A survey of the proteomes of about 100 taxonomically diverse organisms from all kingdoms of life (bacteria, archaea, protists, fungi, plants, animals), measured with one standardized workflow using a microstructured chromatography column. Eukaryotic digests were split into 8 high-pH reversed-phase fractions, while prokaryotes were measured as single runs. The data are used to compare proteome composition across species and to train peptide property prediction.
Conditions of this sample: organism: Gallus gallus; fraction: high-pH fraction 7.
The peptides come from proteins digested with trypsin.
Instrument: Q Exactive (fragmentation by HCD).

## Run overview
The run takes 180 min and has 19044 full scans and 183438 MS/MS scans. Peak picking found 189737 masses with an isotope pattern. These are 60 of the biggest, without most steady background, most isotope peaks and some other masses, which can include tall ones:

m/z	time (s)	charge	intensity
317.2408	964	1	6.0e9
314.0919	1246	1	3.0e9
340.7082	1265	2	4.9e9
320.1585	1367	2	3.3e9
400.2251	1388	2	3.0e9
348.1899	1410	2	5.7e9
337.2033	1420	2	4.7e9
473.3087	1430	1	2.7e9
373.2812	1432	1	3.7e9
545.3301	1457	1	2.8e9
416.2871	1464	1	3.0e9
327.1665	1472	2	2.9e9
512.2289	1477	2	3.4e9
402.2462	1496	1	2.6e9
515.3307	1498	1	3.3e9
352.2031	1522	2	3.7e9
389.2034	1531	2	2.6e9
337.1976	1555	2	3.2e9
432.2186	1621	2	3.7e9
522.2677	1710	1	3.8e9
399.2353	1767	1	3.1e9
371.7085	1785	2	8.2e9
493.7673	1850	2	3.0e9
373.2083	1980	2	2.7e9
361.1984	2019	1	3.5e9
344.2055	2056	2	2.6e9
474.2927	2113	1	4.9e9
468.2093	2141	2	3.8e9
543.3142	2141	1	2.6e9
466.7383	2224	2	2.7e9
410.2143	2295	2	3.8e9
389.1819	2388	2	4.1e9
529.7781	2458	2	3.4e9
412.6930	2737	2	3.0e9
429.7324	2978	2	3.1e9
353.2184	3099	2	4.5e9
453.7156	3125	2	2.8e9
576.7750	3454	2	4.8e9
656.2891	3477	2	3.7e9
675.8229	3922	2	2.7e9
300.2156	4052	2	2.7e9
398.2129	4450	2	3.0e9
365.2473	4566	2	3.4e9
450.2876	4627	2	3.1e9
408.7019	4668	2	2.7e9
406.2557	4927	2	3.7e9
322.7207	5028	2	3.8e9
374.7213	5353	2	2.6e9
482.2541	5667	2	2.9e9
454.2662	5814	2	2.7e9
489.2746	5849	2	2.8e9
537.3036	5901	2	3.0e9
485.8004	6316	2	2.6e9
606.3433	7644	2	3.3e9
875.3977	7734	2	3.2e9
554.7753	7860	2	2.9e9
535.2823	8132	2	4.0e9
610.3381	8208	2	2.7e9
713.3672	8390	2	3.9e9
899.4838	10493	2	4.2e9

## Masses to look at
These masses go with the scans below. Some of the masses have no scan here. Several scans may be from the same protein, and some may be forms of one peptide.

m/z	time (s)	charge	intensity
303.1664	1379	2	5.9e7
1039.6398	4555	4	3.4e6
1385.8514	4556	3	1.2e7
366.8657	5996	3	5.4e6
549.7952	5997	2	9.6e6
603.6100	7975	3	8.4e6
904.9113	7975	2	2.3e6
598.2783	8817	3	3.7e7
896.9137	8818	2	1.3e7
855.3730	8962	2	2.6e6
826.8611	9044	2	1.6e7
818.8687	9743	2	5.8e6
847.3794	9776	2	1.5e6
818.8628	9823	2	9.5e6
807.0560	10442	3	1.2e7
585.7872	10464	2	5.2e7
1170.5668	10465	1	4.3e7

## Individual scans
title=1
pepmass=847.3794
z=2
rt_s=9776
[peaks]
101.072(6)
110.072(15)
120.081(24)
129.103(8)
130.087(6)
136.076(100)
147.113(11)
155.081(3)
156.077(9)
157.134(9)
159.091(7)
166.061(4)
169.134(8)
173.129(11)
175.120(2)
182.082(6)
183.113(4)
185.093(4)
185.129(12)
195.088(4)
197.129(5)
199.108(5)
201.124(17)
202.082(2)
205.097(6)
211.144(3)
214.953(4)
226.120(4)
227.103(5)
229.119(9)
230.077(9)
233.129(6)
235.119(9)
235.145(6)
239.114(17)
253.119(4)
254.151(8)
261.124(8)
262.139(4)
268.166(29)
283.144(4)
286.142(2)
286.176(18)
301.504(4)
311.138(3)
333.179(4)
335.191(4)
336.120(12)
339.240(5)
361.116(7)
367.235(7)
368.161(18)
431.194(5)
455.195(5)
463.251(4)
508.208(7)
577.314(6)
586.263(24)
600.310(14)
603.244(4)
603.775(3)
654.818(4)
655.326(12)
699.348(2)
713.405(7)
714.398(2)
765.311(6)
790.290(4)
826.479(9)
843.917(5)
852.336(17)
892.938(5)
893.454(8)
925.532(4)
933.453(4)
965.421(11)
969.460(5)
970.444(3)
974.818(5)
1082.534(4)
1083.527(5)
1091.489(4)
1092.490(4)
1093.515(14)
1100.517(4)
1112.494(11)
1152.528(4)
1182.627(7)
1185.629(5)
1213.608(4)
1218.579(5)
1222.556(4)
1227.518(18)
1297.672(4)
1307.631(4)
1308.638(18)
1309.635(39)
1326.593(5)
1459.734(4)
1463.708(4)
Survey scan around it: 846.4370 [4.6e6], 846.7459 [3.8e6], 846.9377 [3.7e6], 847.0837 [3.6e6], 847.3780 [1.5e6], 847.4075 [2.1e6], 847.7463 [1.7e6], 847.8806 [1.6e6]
Plausible peptides:
  FGYVDFLSAE(+57.02)DMDK (prob. 40%)
Source protein: Nucleolin (NCL, P15771), if the peptide is right
Assigned peaks: 120.08 is imm. F, 129.10 is y1-H2O, 130.09 is y1-NH3, 136.08 is imm. Y, 147.11 is y1, 205.10 is b2, 262.14 is y2, 368.16 is b3, 508.21 is y4, 765.31 is y6, 852.34 is y7, 965.42 is y8, 1112.49 is y9, 1227.52 is y10, 1326.59 is y11

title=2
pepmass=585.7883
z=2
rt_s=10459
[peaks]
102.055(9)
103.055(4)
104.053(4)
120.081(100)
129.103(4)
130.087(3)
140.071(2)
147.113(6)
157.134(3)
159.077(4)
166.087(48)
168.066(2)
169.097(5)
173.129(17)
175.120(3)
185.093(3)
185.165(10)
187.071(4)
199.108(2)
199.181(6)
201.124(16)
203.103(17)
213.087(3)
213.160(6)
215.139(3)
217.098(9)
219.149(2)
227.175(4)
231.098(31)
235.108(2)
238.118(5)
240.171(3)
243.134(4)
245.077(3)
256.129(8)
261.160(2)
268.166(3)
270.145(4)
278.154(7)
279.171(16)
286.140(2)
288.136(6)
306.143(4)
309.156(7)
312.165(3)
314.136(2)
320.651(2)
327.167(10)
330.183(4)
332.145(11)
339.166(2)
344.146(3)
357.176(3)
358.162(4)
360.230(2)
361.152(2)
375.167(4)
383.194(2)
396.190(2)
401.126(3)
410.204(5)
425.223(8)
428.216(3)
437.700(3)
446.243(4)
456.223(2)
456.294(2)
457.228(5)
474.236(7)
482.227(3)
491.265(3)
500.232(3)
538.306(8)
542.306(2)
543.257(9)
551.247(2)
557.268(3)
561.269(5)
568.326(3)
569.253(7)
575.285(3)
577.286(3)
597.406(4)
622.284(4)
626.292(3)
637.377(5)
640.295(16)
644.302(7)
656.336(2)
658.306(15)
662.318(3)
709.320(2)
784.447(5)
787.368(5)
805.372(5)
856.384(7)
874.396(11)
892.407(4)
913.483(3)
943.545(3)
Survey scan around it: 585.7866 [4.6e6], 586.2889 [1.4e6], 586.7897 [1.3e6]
Plausible peptides:
  TETPASAFSLF (prob. 99%)
Source protein: Nucleolin (NCL, P15771)
Assigned peaks: 102.06 is imm. E, 120.08 is imm. F, 159.08 is int. AS, 166.09 is y1, 169.10 is int. PA, 173.13 is int. SL-CO, 199.11 is int. TP, 201.12 is int. SL, 203.10 is a2, 213.09 is b2-H2O, 217.10 is int. FS-H2O, 231.10 is b2, 235.11 is int. FS, 238.12 is int. PAS-H2O, 256.13 is int. PAS, 261.16 is y2-H2O, 270.15 is int. TPA, 279.17 is y2, 288.14 is int. SAF-H2O, 306.14 is int. SAF, 314.14 is b3-H2O, 327.17 is int. PASA, 332.15 is b3, 357.18 is int. TPAS, 474.24 is int. PASAF, 482.23 is b5-H2O, 500.23 is b5, 561.27 is int. PASAFS, 569.25 is b6-H2O, 640.30 is b7-H2O, 658.31 is b7, 787.37 is b8-H2O, 805.37 is b8, 874.40 is b9-H2O, 892.41 is b9

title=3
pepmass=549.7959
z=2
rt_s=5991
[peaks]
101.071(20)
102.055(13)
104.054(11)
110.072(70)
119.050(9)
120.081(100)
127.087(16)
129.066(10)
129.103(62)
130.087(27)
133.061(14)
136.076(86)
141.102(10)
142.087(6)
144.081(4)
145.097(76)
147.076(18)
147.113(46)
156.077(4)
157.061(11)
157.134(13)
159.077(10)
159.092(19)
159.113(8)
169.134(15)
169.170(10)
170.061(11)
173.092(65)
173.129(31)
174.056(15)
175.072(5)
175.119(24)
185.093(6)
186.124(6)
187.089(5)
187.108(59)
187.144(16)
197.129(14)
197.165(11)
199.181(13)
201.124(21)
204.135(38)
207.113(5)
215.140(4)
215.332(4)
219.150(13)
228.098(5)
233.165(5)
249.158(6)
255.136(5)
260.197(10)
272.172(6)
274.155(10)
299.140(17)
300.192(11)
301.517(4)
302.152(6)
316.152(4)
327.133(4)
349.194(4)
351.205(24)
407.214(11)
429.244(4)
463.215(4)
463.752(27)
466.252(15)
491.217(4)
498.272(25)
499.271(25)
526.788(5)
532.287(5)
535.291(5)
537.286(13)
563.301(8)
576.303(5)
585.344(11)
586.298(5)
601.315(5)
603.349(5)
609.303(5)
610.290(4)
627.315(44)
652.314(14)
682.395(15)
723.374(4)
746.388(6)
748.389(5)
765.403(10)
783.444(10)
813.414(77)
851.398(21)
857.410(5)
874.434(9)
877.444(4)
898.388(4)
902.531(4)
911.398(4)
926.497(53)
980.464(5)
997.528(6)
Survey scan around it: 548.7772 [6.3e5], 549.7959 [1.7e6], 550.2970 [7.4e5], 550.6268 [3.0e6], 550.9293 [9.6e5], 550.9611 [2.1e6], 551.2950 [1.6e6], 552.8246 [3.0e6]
Plausible peptides:
  TAIK(+58.01)EFFGK (prob. 75%)
Source protein: Nucleolin (NCL, P15771), if the peptide is right
Assigned peaks: 102.06 is imm. E, 120.08 is imm. F, 129.10 is y1-H2O, 130.09 is y1-NH3, 145.10 is a2, 147.11 is y1, 173.09 is b2, 186.12 is y2-H2O, 187.11 is y2-NH3, 204.14 is y2, 300.19 is int. IK(+58.01), 316.15 is int. K(+58.01)E, 351.21 is y3, 407.21 is y6++, 463.75 is y7++, 498.27 is y4, 499.27 is y8++, 576.30 is int. IK(+58.01)EF, 601.32 is b5, 609.30 is y5-H2O, 610.29 is y5-NH3, 627.32 is y5, 748.39 is b6, 813.41 is y6, 877.44 is b7-H2O, 926.50 is y7, 997.53 is y8

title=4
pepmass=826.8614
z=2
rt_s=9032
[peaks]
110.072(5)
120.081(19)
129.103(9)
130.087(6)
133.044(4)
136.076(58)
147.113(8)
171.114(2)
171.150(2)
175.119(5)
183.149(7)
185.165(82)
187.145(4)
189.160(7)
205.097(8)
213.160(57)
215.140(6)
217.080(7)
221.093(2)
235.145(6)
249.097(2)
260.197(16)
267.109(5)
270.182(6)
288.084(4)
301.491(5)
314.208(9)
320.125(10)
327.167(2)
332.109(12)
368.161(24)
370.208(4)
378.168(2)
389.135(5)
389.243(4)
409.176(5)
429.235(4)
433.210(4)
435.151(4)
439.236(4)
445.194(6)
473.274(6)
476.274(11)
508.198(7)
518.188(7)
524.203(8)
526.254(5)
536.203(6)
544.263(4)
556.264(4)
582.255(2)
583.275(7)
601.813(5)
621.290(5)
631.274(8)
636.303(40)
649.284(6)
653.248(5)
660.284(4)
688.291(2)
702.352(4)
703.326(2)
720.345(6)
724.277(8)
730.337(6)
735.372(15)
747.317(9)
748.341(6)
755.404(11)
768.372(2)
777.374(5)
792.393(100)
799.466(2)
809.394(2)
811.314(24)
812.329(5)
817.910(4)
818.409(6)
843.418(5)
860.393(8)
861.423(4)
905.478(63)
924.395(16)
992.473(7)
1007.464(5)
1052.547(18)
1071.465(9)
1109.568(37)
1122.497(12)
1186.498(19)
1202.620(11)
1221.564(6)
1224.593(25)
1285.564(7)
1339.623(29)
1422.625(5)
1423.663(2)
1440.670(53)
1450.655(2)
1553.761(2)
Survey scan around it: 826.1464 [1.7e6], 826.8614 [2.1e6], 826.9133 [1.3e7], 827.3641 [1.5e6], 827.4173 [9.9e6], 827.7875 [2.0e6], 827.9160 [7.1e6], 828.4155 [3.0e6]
Plausible peptides:
  FGYVDFLSAEDM(+15.99)DK (prob. 99%)
Source protein: Nucleolin (NCL, P15771)
Assigned peaks: 120.08 is imm. F, 129.10 is y1-H2O, 130.09 is y1-NH3, 136.08 is imm. Y, 147.11 is y1, 205.10 is b2, 368.16 is b3, 409.18 is y3, 524.20 is y4, 582.26 is b5, 653.25 is y5, 660.28 is y6-CH4SO, 724.28 is y6, 747.32 is y7-CH4SO, 811.31 is y7, 924.40 is y8, 1007.46 is y9-CH4SO, 1071.47 is y9, 1122.50 is y10-CH4SO, 1186.50 is y10, 1221.56 is y11-CH4SO, 1285.56 is y11

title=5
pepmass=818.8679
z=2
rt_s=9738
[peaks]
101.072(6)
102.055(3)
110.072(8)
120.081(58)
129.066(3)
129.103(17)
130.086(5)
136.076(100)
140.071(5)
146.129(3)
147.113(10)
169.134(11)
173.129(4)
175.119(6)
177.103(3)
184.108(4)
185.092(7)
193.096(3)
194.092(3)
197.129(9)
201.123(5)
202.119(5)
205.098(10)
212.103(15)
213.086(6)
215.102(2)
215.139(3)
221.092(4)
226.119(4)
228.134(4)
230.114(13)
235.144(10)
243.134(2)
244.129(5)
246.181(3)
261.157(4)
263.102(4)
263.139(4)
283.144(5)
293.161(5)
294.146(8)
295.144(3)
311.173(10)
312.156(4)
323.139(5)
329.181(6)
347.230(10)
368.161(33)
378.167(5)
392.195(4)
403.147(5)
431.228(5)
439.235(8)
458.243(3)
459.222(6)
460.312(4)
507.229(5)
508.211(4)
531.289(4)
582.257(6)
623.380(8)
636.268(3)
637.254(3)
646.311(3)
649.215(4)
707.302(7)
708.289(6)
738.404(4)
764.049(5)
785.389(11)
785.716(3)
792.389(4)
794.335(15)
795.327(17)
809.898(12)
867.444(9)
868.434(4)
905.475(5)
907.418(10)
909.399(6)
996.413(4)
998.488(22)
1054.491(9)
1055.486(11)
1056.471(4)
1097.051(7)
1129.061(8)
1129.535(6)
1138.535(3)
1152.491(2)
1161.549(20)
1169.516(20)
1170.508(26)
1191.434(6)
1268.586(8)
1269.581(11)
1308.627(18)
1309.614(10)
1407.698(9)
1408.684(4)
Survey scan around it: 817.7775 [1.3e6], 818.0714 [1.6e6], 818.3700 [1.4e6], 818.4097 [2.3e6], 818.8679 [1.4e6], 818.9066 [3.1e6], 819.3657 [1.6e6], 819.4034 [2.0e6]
Against scan 4, the neutral mass is about 15.99 Da lighter. Shared peaks include that scan's b2, b3, b5 and y1. Moved by the same mass: that scan's y4 to 508.21, y5 to 637.25, y6 to 708.29, y7 to 795.33, y9 to 1055.49.
Plausible peptides:
  FGYVDFLSAEDMDK (prob. 90%)
Source protein: Nucleolin (NCL, P15771)
Assigned peaks: 102.06 is imm. E, 120.08 is imm. F, 129.10 is y1-H2O, 130.09 is y1-NH3, 136.08 is imm. Y, 147.11 is y1, 177.10 is a2, 205.10 is b2, 244.13 is y2-H2O, 368.16 is b3, 378.17 is int. YVD, 403.15 is int. SAED, 508.21 is y4, 582.26 is b5, 637.25 is y5, 708.29 is y6, 795.33 is y7, 1055.49 is y9, 1129.54 is b10, 1152.49 is y10-H2O, 1170.51 is y10, 1269.58 is y11
Probably mixed in: QTVFYMEDYLTVK [z=2] - 230.11 is b2, 246.18 is y2, 347.23 is y3, 623.38 is y5, 738.40 is y6, 998.49 is y8, 1308.63 is y10, 1407.70 is y11

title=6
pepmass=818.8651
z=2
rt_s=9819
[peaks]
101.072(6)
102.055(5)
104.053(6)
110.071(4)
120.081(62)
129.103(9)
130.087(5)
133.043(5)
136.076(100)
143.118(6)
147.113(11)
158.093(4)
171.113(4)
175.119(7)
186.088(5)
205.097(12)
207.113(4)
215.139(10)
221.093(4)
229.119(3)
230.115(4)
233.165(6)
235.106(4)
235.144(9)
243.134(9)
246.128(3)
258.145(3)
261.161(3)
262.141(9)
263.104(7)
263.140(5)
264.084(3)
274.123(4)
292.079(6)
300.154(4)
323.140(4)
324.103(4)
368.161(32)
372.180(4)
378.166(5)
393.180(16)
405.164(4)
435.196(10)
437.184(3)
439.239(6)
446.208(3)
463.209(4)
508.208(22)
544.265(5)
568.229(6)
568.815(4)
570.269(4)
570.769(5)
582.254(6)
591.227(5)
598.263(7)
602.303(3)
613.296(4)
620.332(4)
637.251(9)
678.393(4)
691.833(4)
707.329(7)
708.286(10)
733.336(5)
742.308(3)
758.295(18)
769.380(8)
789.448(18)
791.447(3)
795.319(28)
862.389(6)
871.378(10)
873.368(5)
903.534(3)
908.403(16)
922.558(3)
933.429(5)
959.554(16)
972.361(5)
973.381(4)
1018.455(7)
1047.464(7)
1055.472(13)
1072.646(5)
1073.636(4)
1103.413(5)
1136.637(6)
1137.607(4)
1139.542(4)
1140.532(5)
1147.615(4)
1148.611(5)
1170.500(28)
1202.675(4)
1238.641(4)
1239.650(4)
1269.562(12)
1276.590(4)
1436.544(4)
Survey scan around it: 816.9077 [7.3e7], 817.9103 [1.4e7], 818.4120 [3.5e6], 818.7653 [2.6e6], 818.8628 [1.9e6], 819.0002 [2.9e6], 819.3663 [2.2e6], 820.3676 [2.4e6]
Same precursor as scan 5. Shared peaks include scan 5's y1, y4, y5, y6, y7, y9, y10 and y11.
Plausible peptides:
  FGYVDFLSAEDMDK (prob. 99%)
Source protein: Nucleolin (NCL, P15771)
Assigned peaks: 102.06 is imm. E, 104.05 is imm. M, 120.08 is imm. F, 129.10 is y1-H2O, 130.09 is y1-NH3, 136.08 is imm. Y, 147.11 is y1, 205.10 is b2, 221.09 is int. GY, 233.17 is int. FL-CO, 235.11 is int. DF-CO, 235.14 is int. YV-CO, 261.16 is int. FL, 262.14 is y2, 263.10 is int. DF, 263.14 is int. YV, 368.16 is b3, 378.17 is int. YVD, 393.18 is y3, 508.21 is y4, 582.25 is b5, 637.25 is y5, 708.29 is y6, 795.32 is y7, 908.40 is y8, 1055.47 is y9, 1170.50 is y10, 1269.56 is y11

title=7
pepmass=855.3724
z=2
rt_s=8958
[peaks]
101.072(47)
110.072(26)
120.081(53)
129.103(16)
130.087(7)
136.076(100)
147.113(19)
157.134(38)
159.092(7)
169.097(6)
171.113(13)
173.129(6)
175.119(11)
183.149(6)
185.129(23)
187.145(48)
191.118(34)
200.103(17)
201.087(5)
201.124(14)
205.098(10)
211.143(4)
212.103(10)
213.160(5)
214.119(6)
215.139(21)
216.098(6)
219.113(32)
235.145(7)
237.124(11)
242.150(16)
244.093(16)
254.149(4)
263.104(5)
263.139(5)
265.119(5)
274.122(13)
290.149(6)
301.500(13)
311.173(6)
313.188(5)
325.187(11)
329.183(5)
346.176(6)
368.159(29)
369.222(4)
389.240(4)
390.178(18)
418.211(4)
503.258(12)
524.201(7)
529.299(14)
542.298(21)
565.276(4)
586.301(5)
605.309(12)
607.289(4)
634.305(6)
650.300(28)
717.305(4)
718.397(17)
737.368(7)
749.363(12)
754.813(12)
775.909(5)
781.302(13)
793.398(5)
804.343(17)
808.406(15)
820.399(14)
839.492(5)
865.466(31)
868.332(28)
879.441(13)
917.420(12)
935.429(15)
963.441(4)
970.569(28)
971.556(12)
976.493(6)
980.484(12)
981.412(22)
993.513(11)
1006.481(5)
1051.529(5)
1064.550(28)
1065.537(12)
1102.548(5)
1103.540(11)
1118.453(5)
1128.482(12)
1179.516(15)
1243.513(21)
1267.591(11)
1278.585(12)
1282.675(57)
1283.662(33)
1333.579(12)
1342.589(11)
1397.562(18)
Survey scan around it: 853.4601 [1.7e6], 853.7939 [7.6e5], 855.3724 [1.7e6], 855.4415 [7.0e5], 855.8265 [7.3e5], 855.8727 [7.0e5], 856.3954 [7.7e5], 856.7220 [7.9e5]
Against scan 4, this peptide measures about 57.02 Da heavier. Recurring here: scan 4's b2, b3, y1 and y4. Shifted by that mass: that scan's y6 to 781.30, y7 to 868.33, y8 to 981.41, y9 to 1128.48, y10 to 1243.51.
Plausible peptides:
  FGYVDFLSAE(+57.02)DM(+15.99)DK (prob. 70%)
Source protein: Nucleolin (NCL, P15771), if the peptide is right
Assigned peaks: 120.08 is imm. F, 129.10 is y1-H2O, 130.09 is y1-NH3, 136.08 is imm. Y, 147.11 is y1, 205.10 is b2, 368.16 is b3, 524.20 is y4, 717.31 is y6-CH4SO, 781.30 is y6, 868.33 is y7, 917.42 is y8-CH4SO, 981.41 is y8, 1128.48 is y9, 1179.52 is y10-CH4SO, 1243.51 is y10, 1278.59 is y11-CH4SO, 1342.59 is y11

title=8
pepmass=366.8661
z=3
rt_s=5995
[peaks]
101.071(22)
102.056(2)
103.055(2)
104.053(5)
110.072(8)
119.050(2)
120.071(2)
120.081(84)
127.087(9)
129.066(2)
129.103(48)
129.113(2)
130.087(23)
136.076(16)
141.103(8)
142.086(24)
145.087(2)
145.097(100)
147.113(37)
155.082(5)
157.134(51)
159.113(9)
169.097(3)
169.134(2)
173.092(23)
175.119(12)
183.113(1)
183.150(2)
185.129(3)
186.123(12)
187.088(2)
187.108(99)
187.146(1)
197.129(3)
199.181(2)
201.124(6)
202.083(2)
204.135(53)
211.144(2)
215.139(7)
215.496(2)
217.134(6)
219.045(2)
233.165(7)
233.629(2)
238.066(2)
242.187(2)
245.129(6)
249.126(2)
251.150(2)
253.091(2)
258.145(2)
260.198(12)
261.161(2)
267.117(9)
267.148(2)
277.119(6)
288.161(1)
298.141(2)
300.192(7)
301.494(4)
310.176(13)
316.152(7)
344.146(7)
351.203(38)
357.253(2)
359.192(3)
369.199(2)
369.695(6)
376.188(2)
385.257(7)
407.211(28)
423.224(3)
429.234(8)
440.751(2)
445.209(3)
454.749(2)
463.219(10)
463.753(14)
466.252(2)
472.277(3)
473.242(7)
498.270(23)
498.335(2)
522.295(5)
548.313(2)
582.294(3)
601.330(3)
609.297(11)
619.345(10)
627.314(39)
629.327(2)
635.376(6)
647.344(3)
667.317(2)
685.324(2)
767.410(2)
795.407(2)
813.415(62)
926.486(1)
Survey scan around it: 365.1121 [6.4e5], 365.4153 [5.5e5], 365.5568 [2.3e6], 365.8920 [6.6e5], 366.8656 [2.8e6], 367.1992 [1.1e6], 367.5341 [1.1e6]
Plausible peptides:
  TAIK(+58.01)EFFGK (prob. 75%)
Source protein: Nucleolin (NCL, P15771), if the peptide is right
Assigned peaks: 102.06 is imm. E, 120.08 is imm. F, 129.10 is y1-H2O, 130.09 is y1-NH3, 145.10 is a2, 147.11 is y1, 155.08 is b2-H2O, 157.13 is int. AI-CO, 173.09 is b2, 185.13 is int. AI, 186.12 is y2-H2O, 187.11 is y2-NH3, 204.14 is y2, 249.13 is int. EF-CO, 277.12 is int. EF, 298.14 is int. K(+58.01)E-H2O, 300.19 is int. IK(+58.01), 316.15 is int. K(+58.01)E, 351.20 is y3, 407.21 is y6++, 429.23 is int. IK(+58.01)E, 445.21 is int. K(+58.01)EF-H2O, 454.75 is y7-H2O++, 463.22 is int. K(+58.01)EF, 463.75 is y7++, 472.28 is b4, 498.27 is y4, 609.30 is y5-H2O, 627.31 is y5, 795.41 is y6-H2O, 813.42 is y6

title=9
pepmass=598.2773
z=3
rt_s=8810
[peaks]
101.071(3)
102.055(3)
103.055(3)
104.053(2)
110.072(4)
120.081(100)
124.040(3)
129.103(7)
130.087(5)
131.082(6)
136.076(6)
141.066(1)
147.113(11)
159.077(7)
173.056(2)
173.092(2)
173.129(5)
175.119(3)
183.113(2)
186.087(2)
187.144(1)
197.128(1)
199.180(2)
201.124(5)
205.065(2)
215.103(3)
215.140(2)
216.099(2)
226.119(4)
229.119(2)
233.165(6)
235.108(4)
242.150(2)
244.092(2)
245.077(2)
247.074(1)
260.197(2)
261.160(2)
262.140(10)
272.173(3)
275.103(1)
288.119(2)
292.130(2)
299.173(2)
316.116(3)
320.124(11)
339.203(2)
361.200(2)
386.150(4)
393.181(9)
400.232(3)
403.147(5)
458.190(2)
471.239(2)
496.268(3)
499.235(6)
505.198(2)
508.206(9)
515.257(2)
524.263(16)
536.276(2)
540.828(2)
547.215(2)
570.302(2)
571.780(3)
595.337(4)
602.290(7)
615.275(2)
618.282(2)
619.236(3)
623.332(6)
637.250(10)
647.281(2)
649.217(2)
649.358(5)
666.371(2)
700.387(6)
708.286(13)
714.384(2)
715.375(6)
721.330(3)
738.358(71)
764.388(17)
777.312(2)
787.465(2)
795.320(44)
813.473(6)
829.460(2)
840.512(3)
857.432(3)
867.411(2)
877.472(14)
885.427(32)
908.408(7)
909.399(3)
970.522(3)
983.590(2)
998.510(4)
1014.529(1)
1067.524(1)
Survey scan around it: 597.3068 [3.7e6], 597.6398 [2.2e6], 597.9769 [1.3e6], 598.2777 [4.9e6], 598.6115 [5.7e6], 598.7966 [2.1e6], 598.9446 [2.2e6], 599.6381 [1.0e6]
Against scan 5, the neutral mass is about 156.09 Da heavier. Shared peaks include scan 5's y1, y4, y5, y6 and y7. Moved by the same mass: scan 5's b3 to 524.26 (b4 here), b5 to 738.36 (b6 here).
Plausible peptides:
  RFGYVDFLSAEDMDK (prob. 99%)
Source protein: Nucleolin (NCL, P15771)
Assigned peaks: 102.06 is imm. E, 104.05 is imm. M, 120.08 is imm. F, 129.10 is y1-H2O, 130.09 is y1-NH3, 131.08 is int. SA-CO, 136.08 is imm. Y, 141.07 is int. SA-H2O, 147.11 is y1, 159.08 is int. SA, 173.13 is int. LS-CO, 183.11 is int. LS-H2O, 201.12 is int. LS, 215.10 is int. VD, 233.17 is int. FL-CO, 245.08 is int. ED, 247.07 is int. DM, 261.16 is int. FL, 262.14 is y2, 288.12 is int. SAE, 316.12 is int. AED, 361.20 is b3, 393.18 is y3, 403.15 is int. SAED, 496.27 is a4, 508.21 is y4, 524.26 is b4, 595.34 is a5, 619.24 is y5-H2O, 623.33 is b5, 637.25 is y5, 708.29 is y6, 721.33 is b6-NH3, 738.36 is b6, 777.31 is y7-H2O, 795.32 is y7, 857.43 is a7, 867.41 is b7-H2O, 885.43 is b7, 908.41 is y8, 970.52 is a8, 998.51 is b8, 1067.52 is b9-H2O

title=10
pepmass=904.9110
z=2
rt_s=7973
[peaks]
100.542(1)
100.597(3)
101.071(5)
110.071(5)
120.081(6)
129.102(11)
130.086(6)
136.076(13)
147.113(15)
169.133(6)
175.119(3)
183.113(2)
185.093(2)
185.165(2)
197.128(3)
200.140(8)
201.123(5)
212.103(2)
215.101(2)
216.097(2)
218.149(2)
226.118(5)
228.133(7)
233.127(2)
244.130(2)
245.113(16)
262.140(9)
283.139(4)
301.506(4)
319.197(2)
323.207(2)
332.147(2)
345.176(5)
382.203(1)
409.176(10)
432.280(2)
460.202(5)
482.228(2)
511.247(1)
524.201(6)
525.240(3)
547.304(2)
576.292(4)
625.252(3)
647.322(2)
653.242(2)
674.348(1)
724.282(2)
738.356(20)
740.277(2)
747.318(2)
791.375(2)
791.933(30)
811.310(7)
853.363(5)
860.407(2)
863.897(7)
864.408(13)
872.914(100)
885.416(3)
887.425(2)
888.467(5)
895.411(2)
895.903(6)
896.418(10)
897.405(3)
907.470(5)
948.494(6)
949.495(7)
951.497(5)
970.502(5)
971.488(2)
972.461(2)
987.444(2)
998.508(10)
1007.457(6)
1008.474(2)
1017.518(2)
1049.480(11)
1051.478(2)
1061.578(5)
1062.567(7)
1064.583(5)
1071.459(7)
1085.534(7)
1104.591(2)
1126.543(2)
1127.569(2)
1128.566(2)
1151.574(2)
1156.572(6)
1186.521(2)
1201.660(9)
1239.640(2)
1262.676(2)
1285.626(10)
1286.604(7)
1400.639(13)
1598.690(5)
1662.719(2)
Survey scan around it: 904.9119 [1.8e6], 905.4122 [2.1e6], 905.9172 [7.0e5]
Relative to scan 9, the neutral mass is about 16.00 Da heavier. Recurring here: scan 9's b6, b7, b8, y1 and y2. Shifted by that mass: that scan's y3 to 409.18, y4 to 524.20, y5 to 653.24, y6 to 724.28, y7 to 811.31.
Plausible peptides:
  RFGYVDFLSAEDM(+15.99)DK (prob. 99%)
Source protein: Nucleolin (NCL, P15771)
Assigned peaks: 120.08 is imm. F, 129.10 is y1-H2O, 130.09 is y1-NH3, 136.08 is imm. Y, 147.11 is y1, 244.13 is y2-H2O, 245.11 is y2-NH3, 262.14 is y2, 345.18 is y3-CH4SO, 409.18 is y3, 460.20 is y4-CH4SO, 524.20 is y4, 653.24 is y5, 724.28 is y6, 738.36 is b6, 747.32 is y7-CH4SO, 811.31 is y7, 872.91 is precursor-CH4SO++, 885.42 is b7, 895.90 is precursor-H2O++, 998.51 is b8, 1071.46 is y9, 1085.53 is b9, 1156.57 is b10, 1285.63 is b11, 1400.64 is b12, 1662.72 is b14

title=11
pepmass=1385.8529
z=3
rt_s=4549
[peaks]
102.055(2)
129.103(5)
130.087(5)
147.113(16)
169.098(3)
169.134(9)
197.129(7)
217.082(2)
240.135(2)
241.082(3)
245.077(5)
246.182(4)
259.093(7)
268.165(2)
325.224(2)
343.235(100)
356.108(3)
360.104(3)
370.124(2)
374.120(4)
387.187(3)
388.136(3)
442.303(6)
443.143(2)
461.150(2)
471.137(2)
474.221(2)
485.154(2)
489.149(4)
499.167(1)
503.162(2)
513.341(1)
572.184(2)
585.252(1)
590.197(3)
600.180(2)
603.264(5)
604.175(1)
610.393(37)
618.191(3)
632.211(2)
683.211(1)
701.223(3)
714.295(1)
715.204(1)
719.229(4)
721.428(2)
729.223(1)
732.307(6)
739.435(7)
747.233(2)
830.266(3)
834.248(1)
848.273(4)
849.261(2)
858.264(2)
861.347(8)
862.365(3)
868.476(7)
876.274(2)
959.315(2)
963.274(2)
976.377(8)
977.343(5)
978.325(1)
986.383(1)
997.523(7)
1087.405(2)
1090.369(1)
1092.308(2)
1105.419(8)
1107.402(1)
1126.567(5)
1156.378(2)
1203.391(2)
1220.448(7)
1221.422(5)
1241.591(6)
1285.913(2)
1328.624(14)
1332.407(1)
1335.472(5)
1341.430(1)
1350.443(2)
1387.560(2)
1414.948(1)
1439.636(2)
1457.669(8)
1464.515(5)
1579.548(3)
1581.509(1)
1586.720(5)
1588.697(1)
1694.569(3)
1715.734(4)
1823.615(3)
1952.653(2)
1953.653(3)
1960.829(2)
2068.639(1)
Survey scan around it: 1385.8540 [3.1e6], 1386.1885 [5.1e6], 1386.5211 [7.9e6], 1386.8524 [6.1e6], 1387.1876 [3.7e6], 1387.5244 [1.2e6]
Plausible peptides:
  KEESEEEDEDDEDDEEDEDEEEESDEEEEPAVPVK (prob. 99%)
Source protein: Nucleolin (NCL, P15771)
Assigned peaks: 102.06 is imm. E, 129.10 is y1-H2O, 130.09 is y1-NH3, 147.11 is y1, 169.10 is int. PA, 169.13 is int. VP-CO, 197.13 is int. VP, 217.08 is int. ES, 240.14 is b2-H2O, 241.08 is int. EE-H2O, 245.08 is int. ED, 246.18 is y2, 259.09 is int. EE, 268.17 is int. PAV, 325.22 is y3-H2O, 343.24 is y3, 356.11 is int. EED-H2O, 360.10 is int. DED, 370.12 is int. EEE-H2O, 374.12 is int. EED, 387.19 is b3, 388.14 is int. EEE, 442.30 is y4, 461.15 is int. EESD, 474.22 is b4, 489.15 is int. EDED, 503.16 is int. EEED, 513.34 is y5, 585.25 is b5-H2O, 603.26 is b5, 610.39 is y6, 714.30 is b6-H2O, 721.43 is y7-H2O, 732.31 is b6, 739.44 is y7, 861.35 is b7, 868.48 is y8, 976.38 is b8, 997.52 is y9, 1087.41 is b9-H2O, 1105.42 is b9, 1126.57 is y10, 1156.38 is b19++, 1220.45 is b10, 1241.59 is y11, 1328.62 is y12, 1335.47 is b11, 1341.43 is b22-NH3++, 1457.67 is y13, 1464.52 is b12, 1579.55 is b13, 1586.72 is y14, 1694.57 is b14, 1823.62 is b15, 1952.65 is b16, 1953.65 is b16 M+1

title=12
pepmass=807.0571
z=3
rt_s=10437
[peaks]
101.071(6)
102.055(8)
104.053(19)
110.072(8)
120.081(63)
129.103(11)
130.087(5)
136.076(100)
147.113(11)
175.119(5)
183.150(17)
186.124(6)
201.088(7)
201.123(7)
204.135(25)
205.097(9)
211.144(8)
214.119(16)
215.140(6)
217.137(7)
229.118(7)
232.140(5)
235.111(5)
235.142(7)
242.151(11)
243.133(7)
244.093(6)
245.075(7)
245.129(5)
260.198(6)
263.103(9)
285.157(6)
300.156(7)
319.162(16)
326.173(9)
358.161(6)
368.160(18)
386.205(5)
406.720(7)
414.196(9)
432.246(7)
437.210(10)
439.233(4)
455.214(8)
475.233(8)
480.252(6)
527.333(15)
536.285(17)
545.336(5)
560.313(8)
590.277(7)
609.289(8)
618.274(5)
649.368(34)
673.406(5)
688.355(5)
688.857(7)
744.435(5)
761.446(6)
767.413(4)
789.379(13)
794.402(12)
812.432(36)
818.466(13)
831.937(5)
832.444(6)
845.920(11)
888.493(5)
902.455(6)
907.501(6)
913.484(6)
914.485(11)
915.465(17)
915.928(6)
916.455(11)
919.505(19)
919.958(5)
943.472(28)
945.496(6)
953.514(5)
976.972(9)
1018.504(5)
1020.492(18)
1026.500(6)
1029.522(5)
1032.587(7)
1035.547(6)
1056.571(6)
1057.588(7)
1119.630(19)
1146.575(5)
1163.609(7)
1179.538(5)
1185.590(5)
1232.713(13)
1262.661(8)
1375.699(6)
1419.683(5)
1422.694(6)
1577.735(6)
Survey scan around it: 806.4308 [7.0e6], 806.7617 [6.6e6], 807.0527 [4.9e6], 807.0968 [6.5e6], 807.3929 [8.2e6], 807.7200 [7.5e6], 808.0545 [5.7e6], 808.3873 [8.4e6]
Plausible peptides:
  FGYVDFLSAEDMDK(+58.01)ALQLNGK (prob. 30%)
Source protein: Nucleolin (NCL, P15771), if the peptide is right
Assigned peaks: 101.07 is imm. Q, 102.06 is imm. E, 104.05 is imm. M, 120.08 is imm. F, 129.10 is y1-H2O, 130.09 is y1-NH3, 136.08 is imm. Y, 147.11 is y1, 186.12 is y2-H2O, 204.14 is y2, 205.10 is b2, 285.16 is int. LNG, 368.16 is b3, 789.38 is y14++, 845.92 is y15++, 976.97 is y17++, 1026.50 is y18++, 1419.68 is y12, 1577.74 is y14

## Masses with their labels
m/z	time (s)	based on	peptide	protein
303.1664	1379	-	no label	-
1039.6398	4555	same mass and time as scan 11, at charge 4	KEESEEEDEDDEDDEEDEDEEEESDEEEEPAVPVK	NCL
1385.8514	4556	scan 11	KEESEEEDEDDEDDEEDEDEEEESDEEEEPAVPVK	NCL
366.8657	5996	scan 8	TAIK(+58.01)EFFGK (uncertain)	NCL, if the peptide is right
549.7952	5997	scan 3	TAIK(+58.01)EFFGK (uncertain)	NCL, if the peptide is right
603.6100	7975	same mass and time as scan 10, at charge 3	RFGYVDFLSAEDM(+15.99)DK	NCL
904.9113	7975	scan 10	RFGYVDFLSAEDM(+15.99)DK	NCL
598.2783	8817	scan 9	RFGYVDFLSAEDMDK	NCL
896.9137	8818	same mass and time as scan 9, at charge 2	RFGYVDFLSAEDMDK	NCL
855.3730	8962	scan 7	FGYVDFLSAE(+57.02)DM(+15.99)DK (uncertain)	NCL, if the peptide is right
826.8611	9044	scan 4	FGYVDFLSAEDM(+15.99)DK	NCL
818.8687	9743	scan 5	FGYVDFLSAEDMDK	NCL
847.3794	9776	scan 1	FGYVDFLSAE(+57.02)DMDK (only a guess)	NCL, if the peptide is right
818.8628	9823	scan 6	FGYVDFLSAEDMDK	NCL
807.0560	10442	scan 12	FGYVDFLSAEDMDK(+58.01)ALQLNGK (only a guess)	NCL, if the peptide is right
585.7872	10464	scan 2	TETPASAFSLF	NCL
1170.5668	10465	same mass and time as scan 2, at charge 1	TETPASAFSLF	NCL

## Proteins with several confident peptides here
- Scans 2, 4, 5, 6, 9, 10 and 11: 4 peptides of Nucleolin (NCL, P15771). These scans cover residues 113-147, 274-284 and 322-336 of its 694 residues. Scans 1, 3, 7, 8 and 12 may belong here too.